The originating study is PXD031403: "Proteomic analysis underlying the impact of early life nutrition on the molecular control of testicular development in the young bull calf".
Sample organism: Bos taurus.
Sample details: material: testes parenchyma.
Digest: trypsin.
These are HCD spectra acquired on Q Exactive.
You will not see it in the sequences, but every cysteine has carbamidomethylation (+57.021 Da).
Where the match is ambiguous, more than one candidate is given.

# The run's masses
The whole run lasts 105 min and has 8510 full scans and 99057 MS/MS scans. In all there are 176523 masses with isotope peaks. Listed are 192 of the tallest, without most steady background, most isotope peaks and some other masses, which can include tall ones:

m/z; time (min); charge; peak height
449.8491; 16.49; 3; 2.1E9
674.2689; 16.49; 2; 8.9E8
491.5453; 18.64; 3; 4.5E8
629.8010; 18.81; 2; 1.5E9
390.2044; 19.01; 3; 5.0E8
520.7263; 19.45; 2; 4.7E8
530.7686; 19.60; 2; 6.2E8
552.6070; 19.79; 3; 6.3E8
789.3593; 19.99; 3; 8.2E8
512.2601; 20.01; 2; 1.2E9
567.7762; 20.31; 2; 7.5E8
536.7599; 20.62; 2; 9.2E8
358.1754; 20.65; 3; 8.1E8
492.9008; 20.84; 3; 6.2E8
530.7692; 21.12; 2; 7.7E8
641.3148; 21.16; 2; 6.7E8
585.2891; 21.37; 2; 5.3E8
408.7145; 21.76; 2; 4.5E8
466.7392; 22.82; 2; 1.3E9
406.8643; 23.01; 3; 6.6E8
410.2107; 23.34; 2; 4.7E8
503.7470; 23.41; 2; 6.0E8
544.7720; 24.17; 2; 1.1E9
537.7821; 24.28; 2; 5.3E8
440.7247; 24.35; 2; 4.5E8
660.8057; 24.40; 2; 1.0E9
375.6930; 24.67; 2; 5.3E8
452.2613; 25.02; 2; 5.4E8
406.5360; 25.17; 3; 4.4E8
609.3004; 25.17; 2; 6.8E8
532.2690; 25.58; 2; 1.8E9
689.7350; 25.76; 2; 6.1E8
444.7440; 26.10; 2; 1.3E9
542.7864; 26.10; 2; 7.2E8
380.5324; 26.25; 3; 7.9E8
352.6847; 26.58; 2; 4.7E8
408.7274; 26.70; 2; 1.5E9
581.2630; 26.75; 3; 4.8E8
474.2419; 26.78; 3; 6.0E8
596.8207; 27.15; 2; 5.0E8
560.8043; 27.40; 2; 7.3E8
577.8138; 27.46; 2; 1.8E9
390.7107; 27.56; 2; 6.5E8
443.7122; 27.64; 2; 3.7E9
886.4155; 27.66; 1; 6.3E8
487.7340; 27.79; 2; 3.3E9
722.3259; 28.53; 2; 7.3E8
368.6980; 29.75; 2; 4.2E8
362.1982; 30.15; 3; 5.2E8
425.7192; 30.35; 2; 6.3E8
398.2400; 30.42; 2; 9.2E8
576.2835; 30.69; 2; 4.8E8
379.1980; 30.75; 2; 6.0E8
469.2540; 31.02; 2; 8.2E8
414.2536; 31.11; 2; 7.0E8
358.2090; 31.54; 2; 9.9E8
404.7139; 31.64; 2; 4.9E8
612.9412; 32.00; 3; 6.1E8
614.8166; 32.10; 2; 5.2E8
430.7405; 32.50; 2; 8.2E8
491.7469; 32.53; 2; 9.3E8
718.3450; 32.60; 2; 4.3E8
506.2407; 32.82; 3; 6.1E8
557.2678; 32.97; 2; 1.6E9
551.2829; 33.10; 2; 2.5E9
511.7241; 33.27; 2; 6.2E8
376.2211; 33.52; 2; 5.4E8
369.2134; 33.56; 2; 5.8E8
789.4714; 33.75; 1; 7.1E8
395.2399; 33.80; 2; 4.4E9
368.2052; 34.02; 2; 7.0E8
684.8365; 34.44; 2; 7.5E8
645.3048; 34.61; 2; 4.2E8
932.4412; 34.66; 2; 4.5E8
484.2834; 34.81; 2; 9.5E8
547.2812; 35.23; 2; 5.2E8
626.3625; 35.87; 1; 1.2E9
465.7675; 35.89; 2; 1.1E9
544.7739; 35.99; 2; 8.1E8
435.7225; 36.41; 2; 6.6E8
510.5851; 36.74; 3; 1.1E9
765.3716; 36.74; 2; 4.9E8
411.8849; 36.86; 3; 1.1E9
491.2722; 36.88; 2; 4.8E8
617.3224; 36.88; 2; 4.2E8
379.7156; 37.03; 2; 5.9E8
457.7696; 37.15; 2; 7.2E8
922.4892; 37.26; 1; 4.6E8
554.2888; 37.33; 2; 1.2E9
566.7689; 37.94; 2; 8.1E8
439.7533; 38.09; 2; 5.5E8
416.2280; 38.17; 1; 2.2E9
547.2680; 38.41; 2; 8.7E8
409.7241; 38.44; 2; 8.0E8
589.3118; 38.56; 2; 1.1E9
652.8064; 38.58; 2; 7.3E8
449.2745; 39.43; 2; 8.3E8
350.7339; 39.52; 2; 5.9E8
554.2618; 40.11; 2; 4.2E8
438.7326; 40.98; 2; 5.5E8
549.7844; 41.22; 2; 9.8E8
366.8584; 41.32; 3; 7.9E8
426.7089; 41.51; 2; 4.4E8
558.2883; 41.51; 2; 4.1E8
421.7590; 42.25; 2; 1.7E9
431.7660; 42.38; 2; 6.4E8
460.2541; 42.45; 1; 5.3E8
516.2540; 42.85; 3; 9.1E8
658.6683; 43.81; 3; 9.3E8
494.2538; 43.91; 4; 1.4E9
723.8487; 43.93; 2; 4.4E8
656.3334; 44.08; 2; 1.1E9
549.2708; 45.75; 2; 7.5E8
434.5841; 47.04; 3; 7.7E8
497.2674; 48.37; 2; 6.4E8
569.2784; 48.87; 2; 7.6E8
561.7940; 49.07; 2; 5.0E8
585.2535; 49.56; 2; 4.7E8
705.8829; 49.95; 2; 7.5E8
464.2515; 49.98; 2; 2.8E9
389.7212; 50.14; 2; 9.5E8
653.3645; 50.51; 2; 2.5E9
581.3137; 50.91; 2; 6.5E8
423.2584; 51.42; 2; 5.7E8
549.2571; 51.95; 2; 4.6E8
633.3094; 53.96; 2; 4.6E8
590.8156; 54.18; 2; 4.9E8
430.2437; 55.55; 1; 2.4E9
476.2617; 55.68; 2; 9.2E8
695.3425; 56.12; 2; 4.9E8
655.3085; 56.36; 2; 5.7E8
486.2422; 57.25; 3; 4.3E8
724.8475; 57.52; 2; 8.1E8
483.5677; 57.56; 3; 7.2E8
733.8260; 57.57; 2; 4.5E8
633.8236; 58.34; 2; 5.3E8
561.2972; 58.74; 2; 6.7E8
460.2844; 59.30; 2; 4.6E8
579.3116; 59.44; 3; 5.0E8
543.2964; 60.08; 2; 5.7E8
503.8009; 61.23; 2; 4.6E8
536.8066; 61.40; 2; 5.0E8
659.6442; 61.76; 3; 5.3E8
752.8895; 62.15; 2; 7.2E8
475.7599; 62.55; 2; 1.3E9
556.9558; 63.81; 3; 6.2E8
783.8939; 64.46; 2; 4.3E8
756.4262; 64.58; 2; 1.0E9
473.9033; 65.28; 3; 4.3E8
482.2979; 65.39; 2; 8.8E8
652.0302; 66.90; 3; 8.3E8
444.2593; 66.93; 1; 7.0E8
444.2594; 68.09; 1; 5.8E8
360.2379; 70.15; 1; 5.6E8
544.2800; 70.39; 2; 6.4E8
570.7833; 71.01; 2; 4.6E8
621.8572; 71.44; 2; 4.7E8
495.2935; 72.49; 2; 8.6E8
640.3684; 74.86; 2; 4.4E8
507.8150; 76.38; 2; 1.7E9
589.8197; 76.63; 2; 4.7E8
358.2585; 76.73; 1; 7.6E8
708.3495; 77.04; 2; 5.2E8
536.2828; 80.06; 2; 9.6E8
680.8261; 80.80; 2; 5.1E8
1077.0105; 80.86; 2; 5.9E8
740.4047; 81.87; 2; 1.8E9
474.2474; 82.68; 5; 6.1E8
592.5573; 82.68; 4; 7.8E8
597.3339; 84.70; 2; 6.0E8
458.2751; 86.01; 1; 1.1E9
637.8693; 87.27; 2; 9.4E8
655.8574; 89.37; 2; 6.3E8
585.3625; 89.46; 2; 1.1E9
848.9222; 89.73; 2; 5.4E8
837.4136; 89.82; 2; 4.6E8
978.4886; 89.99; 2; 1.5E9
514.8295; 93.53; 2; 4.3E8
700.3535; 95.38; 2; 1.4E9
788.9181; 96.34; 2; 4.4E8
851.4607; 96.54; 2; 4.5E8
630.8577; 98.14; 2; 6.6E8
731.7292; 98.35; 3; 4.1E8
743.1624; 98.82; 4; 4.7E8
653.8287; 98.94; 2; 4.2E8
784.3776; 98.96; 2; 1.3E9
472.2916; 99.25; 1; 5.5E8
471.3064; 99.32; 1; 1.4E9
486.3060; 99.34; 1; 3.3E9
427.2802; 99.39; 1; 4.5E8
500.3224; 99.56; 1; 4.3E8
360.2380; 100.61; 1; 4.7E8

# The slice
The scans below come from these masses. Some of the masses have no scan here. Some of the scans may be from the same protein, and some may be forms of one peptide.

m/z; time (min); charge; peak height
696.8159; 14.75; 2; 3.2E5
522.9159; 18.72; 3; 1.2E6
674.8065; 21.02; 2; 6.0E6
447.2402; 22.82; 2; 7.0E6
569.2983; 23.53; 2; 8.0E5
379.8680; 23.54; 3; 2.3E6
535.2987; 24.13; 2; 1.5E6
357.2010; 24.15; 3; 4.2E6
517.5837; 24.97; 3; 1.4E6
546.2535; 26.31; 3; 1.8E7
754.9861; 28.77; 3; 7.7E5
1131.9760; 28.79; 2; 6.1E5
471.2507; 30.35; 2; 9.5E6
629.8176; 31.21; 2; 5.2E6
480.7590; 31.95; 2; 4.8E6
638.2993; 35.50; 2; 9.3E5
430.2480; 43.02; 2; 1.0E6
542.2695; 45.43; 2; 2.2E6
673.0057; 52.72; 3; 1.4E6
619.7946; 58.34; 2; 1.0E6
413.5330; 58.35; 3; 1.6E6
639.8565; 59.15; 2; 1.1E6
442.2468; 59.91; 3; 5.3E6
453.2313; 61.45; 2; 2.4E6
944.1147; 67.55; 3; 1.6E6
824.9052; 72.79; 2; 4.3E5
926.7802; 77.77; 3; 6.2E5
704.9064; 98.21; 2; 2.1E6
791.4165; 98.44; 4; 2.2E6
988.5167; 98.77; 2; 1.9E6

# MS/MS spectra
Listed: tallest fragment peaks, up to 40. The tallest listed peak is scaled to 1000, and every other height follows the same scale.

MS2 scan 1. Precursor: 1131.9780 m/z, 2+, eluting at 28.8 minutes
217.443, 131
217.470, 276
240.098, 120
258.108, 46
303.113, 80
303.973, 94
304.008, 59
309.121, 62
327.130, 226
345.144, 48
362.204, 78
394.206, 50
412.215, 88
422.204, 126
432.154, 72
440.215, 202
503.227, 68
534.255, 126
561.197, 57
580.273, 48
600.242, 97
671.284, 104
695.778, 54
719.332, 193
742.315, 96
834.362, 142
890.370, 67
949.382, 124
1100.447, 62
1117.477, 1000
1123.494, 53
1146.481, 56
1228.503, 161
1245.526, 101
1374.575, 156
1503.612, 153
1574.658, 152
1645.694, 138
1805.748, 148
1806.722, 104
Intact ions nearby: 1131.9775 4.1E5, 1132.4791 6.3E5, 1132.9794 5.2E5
Likeliest peptide: EQSICAAEEQPADDGQGDTNK
Match confidence: 99%
Labelled peaks: y11 (1117.477), b3-H2O (327.130), b4-H2O (440.215), y7 (719.332), y12-NH3 (1228.503), y13 (1374.575), y14 (1503.612), y15 (1574.658), y17 (1805.748), y8 (834.362), y16 (1645.694), y5 (534.255), y9 (949.382), b2-H2O (240.098), b6-H2O (671.284), y12 (1245.526), b5-H2O (600.242), b7-H2O (742.315), CAA internal (303.113), y3 (362.204), CAAE internal (432.154), y11-NH3 (1100.447), b10 (1146.481), b3 (345.144), b2 (258.108)

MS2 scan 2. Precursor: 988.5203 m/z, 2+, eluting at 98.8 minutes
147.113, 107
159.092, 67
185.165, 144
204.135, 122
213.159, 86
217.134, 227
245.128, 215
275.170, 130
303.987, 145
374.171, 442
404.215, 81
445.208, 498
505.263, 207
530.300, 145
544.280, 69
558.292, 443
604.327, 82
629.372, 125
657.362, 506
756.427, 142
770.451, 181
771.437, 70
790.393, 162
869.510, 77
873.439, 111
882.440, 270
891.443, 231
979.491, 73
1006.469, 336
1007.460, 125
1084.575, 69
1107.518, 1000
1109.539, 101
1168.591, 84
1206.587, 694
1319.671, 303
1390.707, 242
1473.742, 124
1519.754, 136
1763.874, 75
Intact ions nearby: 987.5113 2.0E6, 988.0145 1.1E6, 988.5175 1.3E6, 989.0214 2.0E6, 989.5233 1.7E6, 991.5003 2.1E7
Likeliest peptide: VLPFEALVTDTGEVTEAGK
Match confidence: 99%
Labelled peaks: y11 (1107.518), y12 (1206.587), b6 (657.362), PFEA internal (445.208), PFEAL internal (558.292), PFE internal (374.171), y10 (1006.469), y13 (1319.671), y17²⁺ (882.440), y14 (1390.707), y9 (891.443), PF-CO internal (217.134), PF internal (245.128), y5 (505.263), b7 (770.451), y8 (790.393), a2 (185.165), y15 (1519.754), y3 (275.170), y2 (204.135), y9-H2O (873.439), y1 (147.113), b2 (213.159), y6 (604.327), y4 (404.215), b8 (869.510), y17 (1763.874)

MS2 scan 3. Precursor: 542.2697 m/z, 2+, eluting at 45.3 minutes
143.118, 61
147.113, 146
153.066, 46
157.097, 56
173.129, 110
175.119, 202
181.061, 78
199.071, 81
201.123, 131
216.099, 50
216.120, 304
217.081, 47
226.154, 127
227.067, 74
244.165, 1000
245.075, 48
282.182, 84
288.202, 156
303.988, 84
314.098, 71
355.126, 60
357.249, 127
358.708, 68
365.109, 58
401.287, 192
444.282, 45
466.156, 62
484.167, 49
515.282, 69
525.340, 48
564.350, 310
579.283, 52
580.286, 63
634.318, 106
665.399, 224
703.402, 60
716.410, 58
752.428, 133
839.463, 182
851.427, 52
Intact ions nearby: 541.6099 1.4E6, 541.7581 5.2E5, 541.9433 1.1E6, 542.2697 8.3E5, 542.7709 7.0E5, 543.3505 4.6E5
Likeliest peptide: EDSSTYLLR
Match confidence: 99%
Labelled peaks: y4 (564.350), y5 (665.399), y1 (175.119), y3 (401.287), y7 (839.463), y2 (288.202), y6 (752.428), b2-H2O (227.067), b3-H2O (314.098), b2 (245.075), a2 (217.081)

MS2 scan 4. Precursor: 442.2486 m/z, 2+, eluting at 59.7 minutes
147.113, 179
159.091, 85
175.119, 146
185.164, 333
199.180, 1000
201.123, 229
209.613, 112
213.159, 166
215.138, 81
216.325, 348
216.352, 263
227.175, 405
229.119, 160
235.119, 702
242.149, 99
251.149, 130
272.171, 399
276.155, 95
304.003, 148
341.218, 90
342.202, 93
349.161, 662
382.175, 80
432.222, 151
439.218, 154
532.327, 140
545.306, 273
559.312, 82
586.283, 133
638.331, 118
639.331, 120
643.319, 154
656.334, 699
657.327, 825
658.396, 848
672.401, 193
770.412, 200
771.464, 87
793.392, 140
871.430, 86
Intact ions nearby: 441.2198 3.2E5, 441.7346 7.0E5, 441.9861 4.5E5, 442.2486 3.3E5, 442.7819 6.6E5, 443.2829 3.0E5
Likeliest peptide: LLAFYEK
Match confidence: 99%
Labelled peaks: a2 (199.180), y5 (657.327), b2 (227.175), y6 (770.412), y1 (147.113), y3 (439.218), y4 (586.283), y2 (276.155), AFY internal (382.175)

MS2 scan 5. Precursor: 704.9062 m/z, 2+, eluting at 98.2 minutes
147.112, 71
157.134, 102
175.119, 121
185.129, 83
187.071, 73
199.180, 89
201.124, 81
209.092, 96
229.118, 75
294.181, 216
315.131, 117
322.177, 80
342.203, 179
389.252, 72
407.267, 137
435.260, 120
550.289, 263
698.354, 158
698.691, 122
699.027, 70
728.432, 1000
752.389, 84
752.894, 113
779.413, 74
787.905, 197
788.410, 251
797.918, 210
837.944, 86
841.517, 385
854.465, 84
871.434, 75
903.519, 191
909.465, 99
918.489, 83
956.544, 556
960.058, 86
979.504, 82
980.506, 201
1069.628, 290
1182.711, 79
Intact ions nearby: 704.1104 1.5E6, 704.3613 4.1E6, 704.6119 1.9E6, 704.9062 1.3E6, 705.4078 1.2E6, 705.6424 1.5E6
Likeliest peptide: EPILDLPLETIR
Match confidence: 99%
Labelled peaks: y6 (728.432), y8 (956.544), y7 (841.517), y9 (1069.628), b5-H2O (550.289), ILD internal (342.203), y1 (175.119), b4-H2O (435.260), b2-H2O (209.092), LD-CO internal (201.124), b3-H2O (322.177), y10 (1182.711), LD internal (229.118), y3 (389.252)

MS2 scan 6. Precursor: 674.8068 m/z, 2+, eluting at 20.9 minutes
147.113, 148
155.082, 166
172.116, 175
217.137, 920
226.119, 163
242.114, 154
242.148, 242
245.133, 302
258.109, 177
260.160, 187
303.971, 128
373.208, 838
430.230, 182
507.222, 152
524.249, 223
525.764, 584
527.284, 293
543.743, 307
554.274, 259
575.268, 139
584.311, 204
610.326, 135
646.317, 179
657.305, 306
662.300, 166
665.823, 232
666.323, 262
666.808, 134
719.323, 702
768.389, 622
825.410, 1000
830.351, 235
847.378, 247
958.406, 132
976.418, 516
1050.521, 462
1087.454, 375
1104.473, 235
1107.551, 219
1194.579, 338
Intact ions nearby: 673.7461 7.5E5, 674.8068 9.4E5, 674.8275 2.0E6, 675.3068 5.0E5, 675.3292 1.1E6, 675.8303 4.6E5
Likeliest peptide: MLQEQGSSDPEK
Match confidence: 99%
Labelled peaks: a2 (217.137), y3 (373.208), y7 (719.323), b9 (976.418), y10-NH3 (1087.454), y10-H2O²⁺ (543.743), b2 (245.133), y8 (847.378), LQ internal (242.148), y8-NH3 (830.351), y10 (1104.473), QE internal (258.109), y6 (662.300), y1 (147.113), y5 (575.268), b9-H2O (958.406)

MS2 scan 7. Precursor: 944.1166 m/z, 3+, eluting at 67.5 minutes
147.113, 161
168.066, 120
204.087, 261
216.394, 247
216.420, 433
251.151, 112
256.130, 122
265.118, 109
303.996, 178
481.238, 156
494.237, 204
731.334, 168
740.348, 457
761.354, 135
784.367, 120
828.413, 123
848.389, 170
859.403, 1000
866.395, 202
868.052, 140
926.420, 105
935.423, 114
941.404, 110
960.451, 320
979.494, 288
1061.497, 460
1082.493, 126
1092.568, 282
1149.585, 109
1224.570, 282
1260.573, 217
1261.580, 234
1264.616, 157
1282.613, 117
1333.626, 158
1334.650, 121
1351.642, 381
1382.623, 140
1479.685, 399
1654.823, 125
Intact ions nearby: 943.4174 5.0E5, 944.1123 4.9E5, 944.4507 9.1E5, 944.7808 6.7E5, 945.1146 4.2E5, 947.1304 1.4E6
Likeliest peptide: IHENPSTSLLGDSPGTYTTPEEDELK
Match confidence: 99%
Labelled peaks: y7 (859.403), y9 (1061.497), y13²⁺ (740.348), y13 (1479.685), b13 (1351.642), y8 (960.451), b9 (979.494), b10 (1092.568), y10 (1224.570), b4 (494.237), b8 (866.395), b8-H2O (848.389), y13-H2O²⁺ (731.334), y1 (147.113), b13-H2O (1333.626), b12 (1264.616), b9-H2O²⁺ (481.238), y12 (1382.623), b7-H2O (761.354), PGT internal (256.130), b2 (251.151), b11 (1149.585), TY internal (265.118), y17²⁺ (926.420)

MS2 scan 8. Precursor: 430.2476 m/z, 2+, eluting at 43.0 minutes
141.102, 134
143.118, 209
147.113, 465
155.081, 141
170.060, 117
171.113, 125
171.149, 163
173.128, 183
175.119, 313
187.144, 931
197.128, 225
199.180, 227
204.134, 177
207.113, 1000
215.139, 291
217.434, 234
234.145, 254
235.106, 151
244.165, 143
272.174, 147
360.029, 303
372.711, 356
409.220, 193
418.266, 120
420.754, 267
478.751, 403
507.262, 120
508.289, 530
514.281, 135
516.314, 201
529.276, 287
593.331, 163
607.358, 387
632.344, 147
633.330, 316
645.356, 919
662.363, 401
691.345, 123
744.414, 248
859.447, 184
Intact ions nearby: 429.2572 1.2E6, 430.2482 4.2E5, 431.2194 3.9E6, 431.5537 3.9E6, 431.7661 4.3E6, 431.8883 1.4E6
Likeliest peptide: TLEEIVR
Match confidence: 90%
Labelled peaks: a2 (187.144), y5 (645.356), y1 (175.119), b2 (215.139), b2-H2O (197.128), y4 (516.314)
Likely interfering peptide: SFTPDHVVYAR (3+, m/z 431.22): b2 (235.106), y3 (409.220), y4 (508.289), y5 (607.358), y6 (744.414), y7 (859.447)

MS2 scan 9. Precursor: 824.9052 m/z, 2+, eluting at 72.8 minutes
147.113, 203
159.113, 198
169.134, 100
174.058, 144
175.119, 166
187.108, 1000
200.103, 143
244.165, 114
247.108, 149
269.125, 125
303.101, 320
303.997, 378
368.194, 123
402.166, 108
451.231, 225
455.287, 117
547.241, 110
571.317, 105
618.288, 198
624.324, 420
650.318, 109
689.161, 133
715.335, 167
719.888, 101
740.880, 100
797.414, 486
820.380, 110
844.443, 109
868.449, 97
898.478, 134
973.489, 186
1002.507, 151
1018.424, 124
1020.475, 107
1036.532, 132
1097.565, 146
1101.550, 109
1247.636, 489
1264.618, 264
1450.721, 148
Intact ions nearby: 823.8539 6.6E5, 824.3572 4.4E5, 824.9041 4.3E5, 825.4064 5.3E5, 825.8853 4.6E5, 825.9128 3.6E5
Likeliest peptide: [Acetyl]-MEVPGGPAAPEPGEIR
Match confidence: 99%
Labelled peaks: y13 (1247.636), y7 (797.414), y13²⁺ (624.324), b2 (303.101), PGGPAA internal (451.231), y1 (175.119), b1 (174.058), y10 (1036.532), b3 (402.166), y5 (571.317), y8 (868.449)

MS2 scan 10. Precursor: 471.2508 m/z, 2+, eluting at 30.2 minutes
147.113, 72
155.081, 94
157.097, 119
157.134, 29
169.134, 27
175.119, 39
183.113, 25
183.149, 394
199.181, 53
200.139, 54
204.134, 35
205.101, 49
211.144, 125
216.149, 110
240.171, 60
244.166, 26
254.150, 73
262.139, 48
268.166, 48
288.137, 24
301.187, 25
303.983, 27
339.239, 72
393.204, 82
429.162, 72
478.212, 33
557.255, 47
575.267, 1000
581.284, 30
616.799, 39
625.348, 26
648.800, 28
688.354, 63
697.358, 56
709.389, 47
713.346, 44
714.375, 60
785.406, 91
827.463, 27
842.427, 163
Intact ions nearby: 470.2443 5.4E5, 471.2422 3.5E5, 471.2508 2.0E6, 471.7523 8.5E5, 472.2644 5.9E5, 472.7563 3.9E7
Likeliest peptide: VGPIPSEDK
Match confidence: 99%
Labelled peaks: y5 (575.267), PI-CO internal (183.149), y8 (842.427), PI internal (211.144), b2 (157.097), GP internal (155.081), y7 (785.406), y7²⁺ (393.204), b3 (254.150), PSED internal (429.162), y1 (147.113), y6 (688.354), GPI internal (268.166), y2 (262.139), y5-H2O (557.255), y4 (478.212), y5²⁺ (288.137)

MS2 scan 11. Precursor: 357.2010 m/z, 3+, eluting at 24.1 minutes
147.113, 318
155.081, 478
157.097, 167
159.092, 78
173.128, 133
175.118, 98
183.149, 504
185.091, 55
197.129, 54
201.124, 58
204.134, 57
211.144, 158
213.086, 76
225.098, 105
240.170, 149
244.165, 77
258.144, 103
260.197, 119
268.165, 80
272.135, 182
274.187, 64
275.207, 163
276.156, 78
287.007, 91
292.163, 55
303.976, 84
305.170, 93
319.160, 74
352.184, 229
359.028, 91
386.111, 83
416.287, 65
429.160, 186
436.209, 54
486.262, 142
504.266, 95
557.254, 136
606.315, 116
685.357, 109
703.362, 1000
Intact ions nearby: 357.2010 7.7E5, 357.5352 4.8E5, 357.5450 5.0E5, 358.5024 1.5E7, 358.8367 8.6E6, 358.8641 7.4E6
Against scan 10, the neutral mass is about 128.09 Da heavier. Shared peaks include scan 10's b2 and y1. Moved by the same mass, divided by the ion's charge: that scan's y5 to 703.362 (y6 here), y5²⁺ to 352.184 (y6²⁺ here).
Likeliest peptide: VGPIPSEDKK
Match confidence: 99%
Labelled peaks: y6 (703.362), y1 (147.113), y6²⁺ (352.184), PSED internal (429.160), b2 (157.097), y2 (275.207), PSEDK internal (557.254), y6-H2O (685.357), y8³⁺ (305.170), GPI internal (268.165)

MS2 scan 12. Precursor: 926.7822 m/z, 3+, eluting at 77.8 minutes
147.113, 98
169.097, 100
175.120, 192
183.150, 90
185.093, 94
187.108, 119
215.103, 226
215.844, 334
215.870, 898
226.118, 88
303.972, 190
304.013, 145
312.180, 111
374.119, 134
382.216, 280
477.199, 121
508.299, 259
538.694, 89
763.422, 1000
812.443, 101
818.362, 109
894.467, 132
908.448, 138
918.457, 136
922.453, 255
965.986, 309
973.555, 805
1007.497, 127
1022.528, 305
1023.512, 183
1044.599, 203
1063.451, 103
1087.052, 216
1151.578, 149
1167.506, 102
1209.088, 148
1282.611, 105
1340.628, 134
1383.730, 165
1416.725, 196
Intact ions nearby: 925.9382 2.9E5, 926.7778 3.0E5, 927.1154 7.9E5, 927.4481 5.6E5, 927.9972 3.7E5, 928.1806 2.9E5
Likeliest peptide: VDFDEELSGAAVEGGEEAPIPSAPVHR
Match confidence: 99%
Labelled peaks: y7 (763.422), y9 (973.555), y20²⁺ (965.986), y21²⁺ (1022.528), y7²⁺ (382.216), y4 (508.299), b2 (215.103), y22²⁺ (1087.052), y10 (1044.599), y14 (1416.725), y1 (175.120), y23²⁺ (1151.578), y24²⁺ (1209.088), DEE internal (374.119), b4 (477.199), a2 (187.108), y2 (312.180), y25²⁺ (1282.611), b10 (1063.451), AP internal (169.097), PS internal (185.093)

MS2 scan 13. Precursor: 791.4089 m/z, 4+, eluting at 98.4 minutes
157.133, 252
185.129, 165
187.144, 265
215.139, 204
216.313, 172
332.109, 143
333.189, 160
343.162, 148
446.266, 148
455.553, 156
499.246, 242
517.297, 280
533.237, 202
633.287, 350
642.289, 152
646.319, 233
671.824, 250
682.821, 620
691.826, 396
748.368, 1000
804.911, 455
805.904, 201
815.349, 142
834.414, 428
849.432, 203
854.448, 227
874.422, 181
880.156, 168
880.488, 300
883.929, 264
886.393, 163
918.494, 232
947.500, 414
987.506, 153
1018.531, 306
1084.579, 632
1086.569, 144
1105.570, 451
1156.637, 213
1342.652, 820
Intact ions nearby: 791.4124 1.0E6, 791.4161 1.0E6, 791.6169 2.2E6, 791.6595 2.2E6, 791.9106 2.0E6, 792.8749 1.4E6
Likeliest peptide: HYASHTGGAVGASSVLLVLPEELDAEALNNK
Match confidence: 90%
Labelled peaks: b16²⁺ (748.368), y12 (1342.652), b15-H2O²⁺ (682.821), b17²⁺ (804.911), b15²⁺ (691.826), b14-H2O²⁺ (633.287), y19-H2O²⁺ (1018.531), AL-CO internal (157.133), y12²⁺ (671.824), b16³⁺ (499.246), b18²⁺ (854.448), y8 (874.422), AL internal (185.129), y9 (987.506), b14²⁺ (642.289)
Likely interfering peptide: SDEFSALCDLLGTR (2+, m/z 792.37): b3 (332.109), y3 (333.189), y7 (834.414), y8 (947.500), y10 (1105.570)

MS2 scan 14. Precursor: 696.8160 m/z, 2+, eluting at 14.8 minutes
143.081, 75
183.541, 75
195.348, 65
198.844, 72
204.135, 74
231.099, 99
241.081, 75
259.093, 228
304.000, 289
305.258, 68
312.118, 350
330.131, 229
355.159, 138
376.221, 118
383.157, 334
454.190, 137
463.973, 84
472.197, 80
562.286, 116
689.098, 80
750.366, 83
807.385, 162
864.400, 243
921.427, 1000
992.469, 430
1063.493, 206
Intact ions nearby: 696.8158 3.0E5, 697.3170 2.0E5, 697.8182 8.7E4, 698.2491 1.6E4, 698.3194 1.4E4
Likeliest peptide: EEAAAGGGSTGETAGK
Match confidence: 99%
Labelled peaks: y11 (921.427), y12 (992.469), b3-H2O (312.118), b4-H2O (383.157), y10 (864.400), b3 (330.131), b2 (259.093), y13 (1063.493), y9 (807.385), b5-H2O (454.190), y4 (376.221), y6 (562.286), a2 (231.099), y8 (750.366), b5 (472.197), b2-H2O (241.081), AA internal (143.081), y2 (204.135)

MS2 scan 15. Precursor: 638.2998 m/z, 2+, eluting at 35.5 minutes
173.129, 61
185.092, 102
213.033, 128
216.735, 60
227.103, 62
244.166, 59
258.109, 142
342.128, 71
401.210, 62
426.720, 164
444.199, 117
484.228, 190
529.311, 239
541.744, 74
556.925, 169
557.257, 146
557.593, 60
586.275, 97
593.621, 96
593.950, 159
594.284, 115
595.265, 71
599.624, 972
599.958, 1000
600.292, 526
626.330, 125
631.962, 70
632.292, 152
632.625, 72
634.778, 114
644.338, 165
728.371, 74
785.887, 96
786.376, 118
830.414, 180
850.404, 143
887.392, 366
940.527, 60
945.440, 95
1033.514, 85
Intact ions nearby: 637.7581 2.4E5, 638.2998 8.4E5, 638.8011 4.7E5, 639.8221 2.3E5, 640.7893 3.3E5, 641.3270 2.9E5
Likeliest peptide: TSSLPGDMENPK
Match confidence: 60%
Labelled peaks: y5-H2O (600.292), y8 (887.392), b3-H2O (258.109), y8²⁺ (444.199), y2 (244.166)

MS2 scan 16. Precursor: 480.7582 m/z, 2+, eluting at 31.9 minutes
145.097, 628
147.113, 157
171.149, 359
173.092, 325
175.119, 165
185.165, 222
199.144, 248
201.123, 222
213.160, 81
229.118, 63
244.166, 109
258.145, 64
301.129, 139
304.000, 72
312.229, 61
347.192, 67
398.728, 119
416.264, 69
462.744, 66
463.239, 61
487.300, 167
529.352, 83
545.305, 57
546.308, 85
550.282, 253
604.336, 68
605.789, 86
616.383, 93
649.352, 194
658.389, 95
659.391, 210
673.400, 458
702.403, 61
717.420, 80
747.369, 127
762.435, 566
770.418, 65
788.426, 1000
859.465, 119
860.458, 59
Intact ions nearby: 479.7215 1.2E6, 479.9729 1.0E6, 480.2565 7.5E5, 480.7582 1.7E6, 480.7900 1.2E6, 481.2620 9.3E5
Likeliest peptide: TADGSLQIR
Match confidence: 99%
Labelled peaks: y7 (788.426), a2 (145.097), y6 (673.400), b2 (173.092), SL internal (201.123), y1 (175.119), y8 (859.465), y5 (616.383), y4 (529.352), y3 (416.264), y7-H2O (770.418), GSL internal (258.145)

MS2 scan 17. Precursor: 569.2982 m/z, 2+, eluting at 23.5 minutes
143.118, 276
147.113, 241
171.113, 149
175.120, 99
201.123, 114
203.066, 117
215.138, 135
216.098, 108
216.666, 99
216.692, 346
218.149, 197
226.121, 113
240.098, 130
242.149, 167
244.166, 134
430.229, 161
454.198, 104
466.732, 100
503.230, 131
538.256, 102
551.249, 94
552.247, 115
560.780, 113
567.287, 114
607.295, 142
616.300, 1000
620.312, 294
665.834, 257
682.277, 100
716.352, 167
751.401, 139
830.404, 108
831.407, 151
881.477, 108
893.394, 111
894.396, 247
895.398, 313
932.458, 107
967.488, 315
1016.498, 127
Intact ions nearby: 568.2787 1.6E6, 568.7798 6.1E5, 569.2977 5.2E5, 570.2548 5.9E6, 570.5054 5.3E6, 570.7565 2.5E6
Likeliest peptide: AVSEALHPDAK
Match confidence: 99%
Labelled peaks: y9 (967.488), a2 (143.118), y1 (147.113), y2 (218.149), y4 (430.229), b2 (171.113), y7 (751.401), y2-NH3 (201.123), y5 (567.287), prec-NH3²⁺ (560.780)

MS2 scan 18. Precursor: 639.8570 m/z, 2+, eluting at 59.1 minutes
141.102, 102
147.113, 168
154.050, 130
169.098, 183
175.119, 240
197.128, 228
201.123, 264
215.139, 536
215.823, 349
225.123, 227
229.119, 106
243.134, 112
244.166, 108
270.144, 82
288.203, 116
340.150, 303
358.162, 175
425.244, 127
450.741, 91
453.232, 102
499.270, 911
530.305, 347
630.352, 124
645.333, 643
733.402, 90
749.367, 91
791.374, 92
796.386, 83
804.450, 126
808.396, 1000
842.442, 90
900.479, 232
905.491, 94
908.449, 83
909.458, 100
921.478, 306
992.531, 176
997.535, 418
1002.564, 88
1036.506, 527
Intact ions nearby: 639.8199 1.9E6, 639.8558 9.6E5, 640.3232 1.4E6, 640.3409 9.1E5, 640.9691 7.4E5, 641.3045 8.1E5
Likeliest peptide: APIPPASVEELR
Match confidence: 90%
Labelled peaks: y9²⁺ (499.270), y9 (997.535), y1 (175.119), y8 (900.479), b2 (169.098), y2 (288.203), a2 (141.102), y8²⁺ (450.741)
Likely interfering peptide: ELDLYDNQIR (2+, m/z 639.82): b2 (243.134), b3 (358.162), y4 (530.305), y5 (645.333), y6 (808.396), y7 (921.478), y8 (1036.506)

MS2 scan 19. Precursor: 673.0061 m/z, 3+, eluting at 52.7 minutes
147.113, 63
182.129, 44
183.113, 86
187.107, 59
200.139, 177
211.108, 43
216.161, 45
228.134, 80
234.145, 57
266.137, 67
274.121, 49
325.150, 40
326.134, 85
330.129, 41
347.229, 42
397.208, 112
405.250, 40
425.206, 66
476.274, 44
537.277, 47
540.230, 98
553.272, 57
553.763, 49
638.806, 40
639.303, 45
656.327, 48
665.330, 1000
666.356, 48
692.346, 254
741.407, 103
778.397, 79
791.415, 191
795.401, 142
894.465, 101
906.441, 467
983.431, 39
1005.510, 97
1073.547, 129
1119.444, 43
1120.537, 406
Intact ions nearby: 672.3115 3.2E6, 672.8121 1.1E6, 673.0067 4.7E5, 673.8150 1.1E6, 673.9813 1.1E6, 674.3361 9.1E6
Likeliest peptide: HAQPPPLPAQSDPELYEK
Match confidence: 60%
Labelled peaks: b7 (741.407), y6 (778.397), b5²⁺ (266.137), y1 (147.113), y11²⁺+i (639.303), y3-H2O²⁺ (211.108), y11²⁺ (638.806)
Likely interfering peptide: SDSYVELSQYR (2+, m/z 673.82): y4 (553.272), y5 (666.356), y6 (795.401), y7 (894.465)

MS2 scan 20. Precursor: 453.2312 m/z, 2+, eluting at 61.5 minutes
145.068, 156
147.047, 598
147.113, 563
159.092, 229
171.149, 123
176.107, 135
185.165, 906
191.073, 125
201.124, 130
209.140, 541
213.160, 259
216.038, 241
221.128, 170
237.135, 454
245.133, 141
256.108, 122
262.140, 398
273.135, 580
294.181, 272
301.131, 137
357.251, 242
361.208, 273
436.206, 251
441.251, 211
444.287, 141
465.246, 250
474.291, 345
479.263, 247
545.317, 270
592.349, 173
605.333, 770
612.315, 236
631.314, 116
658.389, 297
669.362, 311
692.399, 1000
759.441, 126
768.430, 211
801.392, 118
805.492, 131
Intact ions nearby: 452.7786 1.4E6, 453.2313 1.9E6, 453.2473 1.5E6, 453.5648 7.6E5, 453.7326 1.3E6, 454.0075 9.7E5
Likeliest peptide: NWMLVDK
Match confidence: 99%
Labelled peaks: y5 (605.333), a2 (273.135), y1 (147.113), y2 (262.140), y4 (474.291), y3 (361.208), imm(W) (159.092), b2 (301.131)
Likely interfering peptide: HVIDFFK (2+, m/z 453.25): b2 (237.135), y2 (294.181), y3 (441.251), b4 (465.246), b5 (612.315), y5 (669.362), y6 (768.430)

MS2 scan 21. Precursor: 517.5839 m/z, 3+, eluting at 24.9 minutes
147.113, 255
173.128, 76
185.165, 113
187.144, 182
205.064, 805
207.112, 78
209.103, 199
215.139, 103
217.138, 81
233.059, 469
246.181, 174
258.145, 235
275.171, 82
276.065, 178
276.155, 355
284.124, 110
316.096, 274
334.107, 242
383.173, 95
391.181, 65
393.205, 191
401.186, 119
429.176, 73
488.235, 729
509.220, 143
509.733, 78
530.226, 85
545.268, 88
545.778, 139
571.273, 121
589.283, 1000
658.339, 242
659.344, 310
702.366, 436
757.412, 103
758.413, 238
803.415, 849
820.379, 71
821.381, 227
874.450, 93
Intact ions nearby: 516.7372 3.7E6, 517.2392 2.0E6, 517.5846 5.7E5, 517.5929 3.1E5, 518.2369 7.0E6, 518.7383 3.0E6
Likeliest peptide: AHQDMHTQLQDVK
Match confidence: 60%
Other candidates: EETSTSITTPEVEK - 20%
The fragments do not clearly separate these candidates.
Labelled peaks (first sequence): y1 (147.113), b2 (209.103), y2 (246.181)

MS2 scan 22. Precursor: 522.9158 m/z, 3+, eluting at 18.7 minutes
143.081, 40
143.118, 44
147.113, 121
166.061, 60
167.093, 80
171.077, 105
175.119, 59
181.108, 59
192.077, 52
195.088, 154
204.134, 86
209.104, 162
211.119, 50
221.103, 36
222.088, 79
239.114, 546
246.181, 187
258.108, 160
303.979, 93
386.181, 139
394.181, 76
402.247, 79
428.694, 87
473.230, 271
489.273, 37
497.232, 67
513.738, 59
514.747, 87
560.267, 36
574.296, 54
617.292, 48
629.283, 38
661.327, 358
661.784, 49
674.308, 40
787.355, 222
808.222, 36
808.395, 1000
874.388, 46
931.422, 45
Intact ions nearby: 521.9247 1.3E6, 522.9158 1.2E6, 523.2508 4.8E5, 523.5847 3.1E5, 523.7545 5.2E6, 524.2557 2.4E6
Likeliest peptide: AHQDM[Oxidation]HTQLQDVK
Match confidence: 90%
Labelled peaks: y2 (246.181), b2 (209.104), y1 (147.113), y3²⁺ (181.108), y4 (489.273)

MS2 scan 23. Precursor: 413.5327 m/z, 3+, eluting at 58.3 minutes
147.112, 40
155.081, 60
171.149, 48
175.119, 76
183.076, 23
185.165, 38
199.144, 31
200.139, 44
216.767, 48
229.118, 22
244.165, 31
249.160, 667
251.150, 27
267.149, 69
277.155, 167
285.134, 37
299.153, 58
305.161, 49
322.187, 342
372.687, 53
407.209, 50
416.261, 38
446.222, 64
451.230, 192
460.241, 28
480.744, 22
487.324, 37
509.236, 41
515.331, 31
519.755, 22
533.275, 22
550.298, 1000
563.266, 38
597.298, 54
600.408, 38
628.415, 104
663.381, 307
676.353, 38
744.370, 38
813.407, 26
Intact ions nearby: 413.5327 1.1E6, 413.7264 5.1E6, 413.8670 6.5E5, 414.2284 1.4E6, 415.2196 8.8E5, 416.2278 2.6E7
Likeliest peptide: EAFFFHDTPK
Match confidence: 90%
Labelled peaks: y7²⁺ (446.222), y5²⁺ (299.153), y5 (597.298), y6²⁺ (372.687), y1 (147.112), y6 (744.370), y2 (244.165), y4 (460.241), b2-H2O (183.076), y8²⁺ (519.755)

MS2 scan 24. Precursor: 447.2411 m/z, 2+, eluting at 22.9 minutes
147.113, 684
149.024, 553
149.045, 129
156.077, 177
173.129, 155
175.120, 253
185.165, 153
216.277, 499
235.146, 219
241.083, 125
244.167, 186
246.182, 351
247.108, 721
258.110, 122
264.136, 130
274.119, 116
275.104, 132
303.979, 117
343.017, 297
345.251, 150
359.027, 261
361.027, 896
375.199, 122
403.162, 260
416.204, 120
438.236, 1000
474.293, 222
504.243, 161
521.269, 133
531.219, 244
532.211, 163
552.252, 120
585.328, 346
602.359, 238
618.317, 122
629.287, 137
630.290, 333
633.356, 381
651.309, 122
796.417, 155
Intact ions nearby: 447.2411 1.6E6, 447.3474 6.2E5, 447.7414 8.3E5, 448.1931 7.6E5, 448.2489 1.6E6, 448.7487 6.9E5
Likeliest peptide: QYQEVVK
Match confidence: 99%
Labelled peaks: prec-H2O²⁺ (438.236), y1 (147.113), y2 (246.182), y5-NH3 (585.328), b5-H2O (630.290), b3-NH3 (403.162), b4-H2O (531.219), y5 (602.359), y4 (474.293), b4-NH3 (532.211), y3 (345.251), b2-NH3 (275.104), a2 (264.136), QE internal (258.110), b2-H2O (274.119)

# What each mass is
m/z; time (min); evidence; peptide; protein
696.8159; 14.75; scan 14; EEAAAGGGSTGETAGK; PSMD3
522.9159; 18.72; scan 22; AHQDM[Oxidation]HTQLQDVK; GOLIM4
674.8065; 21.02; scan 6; MLQEQGSSDPEK; TOMM34
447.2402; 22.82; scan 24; QYQEVVK; TOMM34
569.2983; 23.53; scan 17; AVSEALHPDAK; INPP5B
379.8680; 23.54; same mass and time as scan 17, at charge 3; AVSEALHPDAK; INPP5B
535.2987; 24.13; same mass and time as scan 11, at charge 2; VGPIPSEDKK; FMR1
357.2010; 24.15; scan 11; VGPIPSEDKK; FMR1
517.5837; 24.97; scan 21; AHQDMHTQLQDVK (uncertain); GOLIM4, if the peptide is right
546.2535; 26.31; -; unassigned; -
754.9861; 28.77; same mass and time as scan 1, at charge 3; EQSICAAEEQPADDGQGDTNK; SEC63
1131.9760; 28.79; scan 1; EQSICAAEEQPADDGQGDTNK; SEC63
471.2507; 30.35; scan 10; VGPIPSEDK; FMR1
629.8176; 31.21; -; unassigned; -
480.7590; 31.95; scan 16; TADGSLQIR; FMR1
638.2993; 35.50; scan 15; TSSLPGDMENPK (uncertain); DFFA, if the peptide is right
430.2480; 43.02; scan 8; TLEEIVR; INPP5B
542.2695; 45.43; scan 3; EDSSTYLLR; CD48
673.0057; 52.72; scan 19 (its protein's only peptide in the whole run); HAQPPPLPAQSDPELYEK (uncertain); SCAF8, if the peptide is right (rests on one peptide)
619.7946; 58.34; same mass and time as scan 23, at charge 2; EAFFFHDTPK; INPP5B
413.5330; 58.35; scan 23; EAFFFHDTPK; INPP5B
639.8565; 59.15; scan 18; APIPPASVEELR; TOMM34
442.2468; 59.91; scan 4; LLAFYEK; FPGT
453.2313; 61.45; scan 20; NWMLVDK; ADK
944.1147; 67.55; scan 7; IHENPSTSLLGDSPGTYTTPEEDELK; MAVS
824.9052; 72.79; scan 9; [Acetyl]-MEVPGGPAAPEPGEIR; DFFA
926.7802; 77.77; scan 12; VDFDEELSGAAVEGGEEAPIPSAPVHR; TOP2B
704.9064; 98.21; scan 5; EPILDLPLETIR; INPP5B
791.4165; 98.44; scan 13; HYASHTGGAVGASSVLLVLPEELDAEALNNK; LACTB
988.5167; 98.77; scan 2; VLPFEALVTDTGEVTEAGK; GCN1

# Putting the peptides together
- Scans 5, 8, 17 and 23: 4 peptides of Type II inositol 1,4,5-trisphosphate 5-phosphatase (INPP5B, A0A3Q1LUU0). These scans cover residues 335-344, 351-361, 597-603 and 742-753 of its 948 residues.
- Scans 6, 18 and 24: 3 peptides of Translocase of outer mitochondrial membrane 34 (TOMM34, A0ABI0NLH2). These scans cover residues 2-13, 38-49 and 257-263 of its 324 residues.
- Scans 10, 11 and 16: 3 peptides of Fragile X messenger ribonucleoprotein 1 (FMR1, A0A3Q1LTC7). These scans cover residues 533-542 and 761-769 of its 820 residues.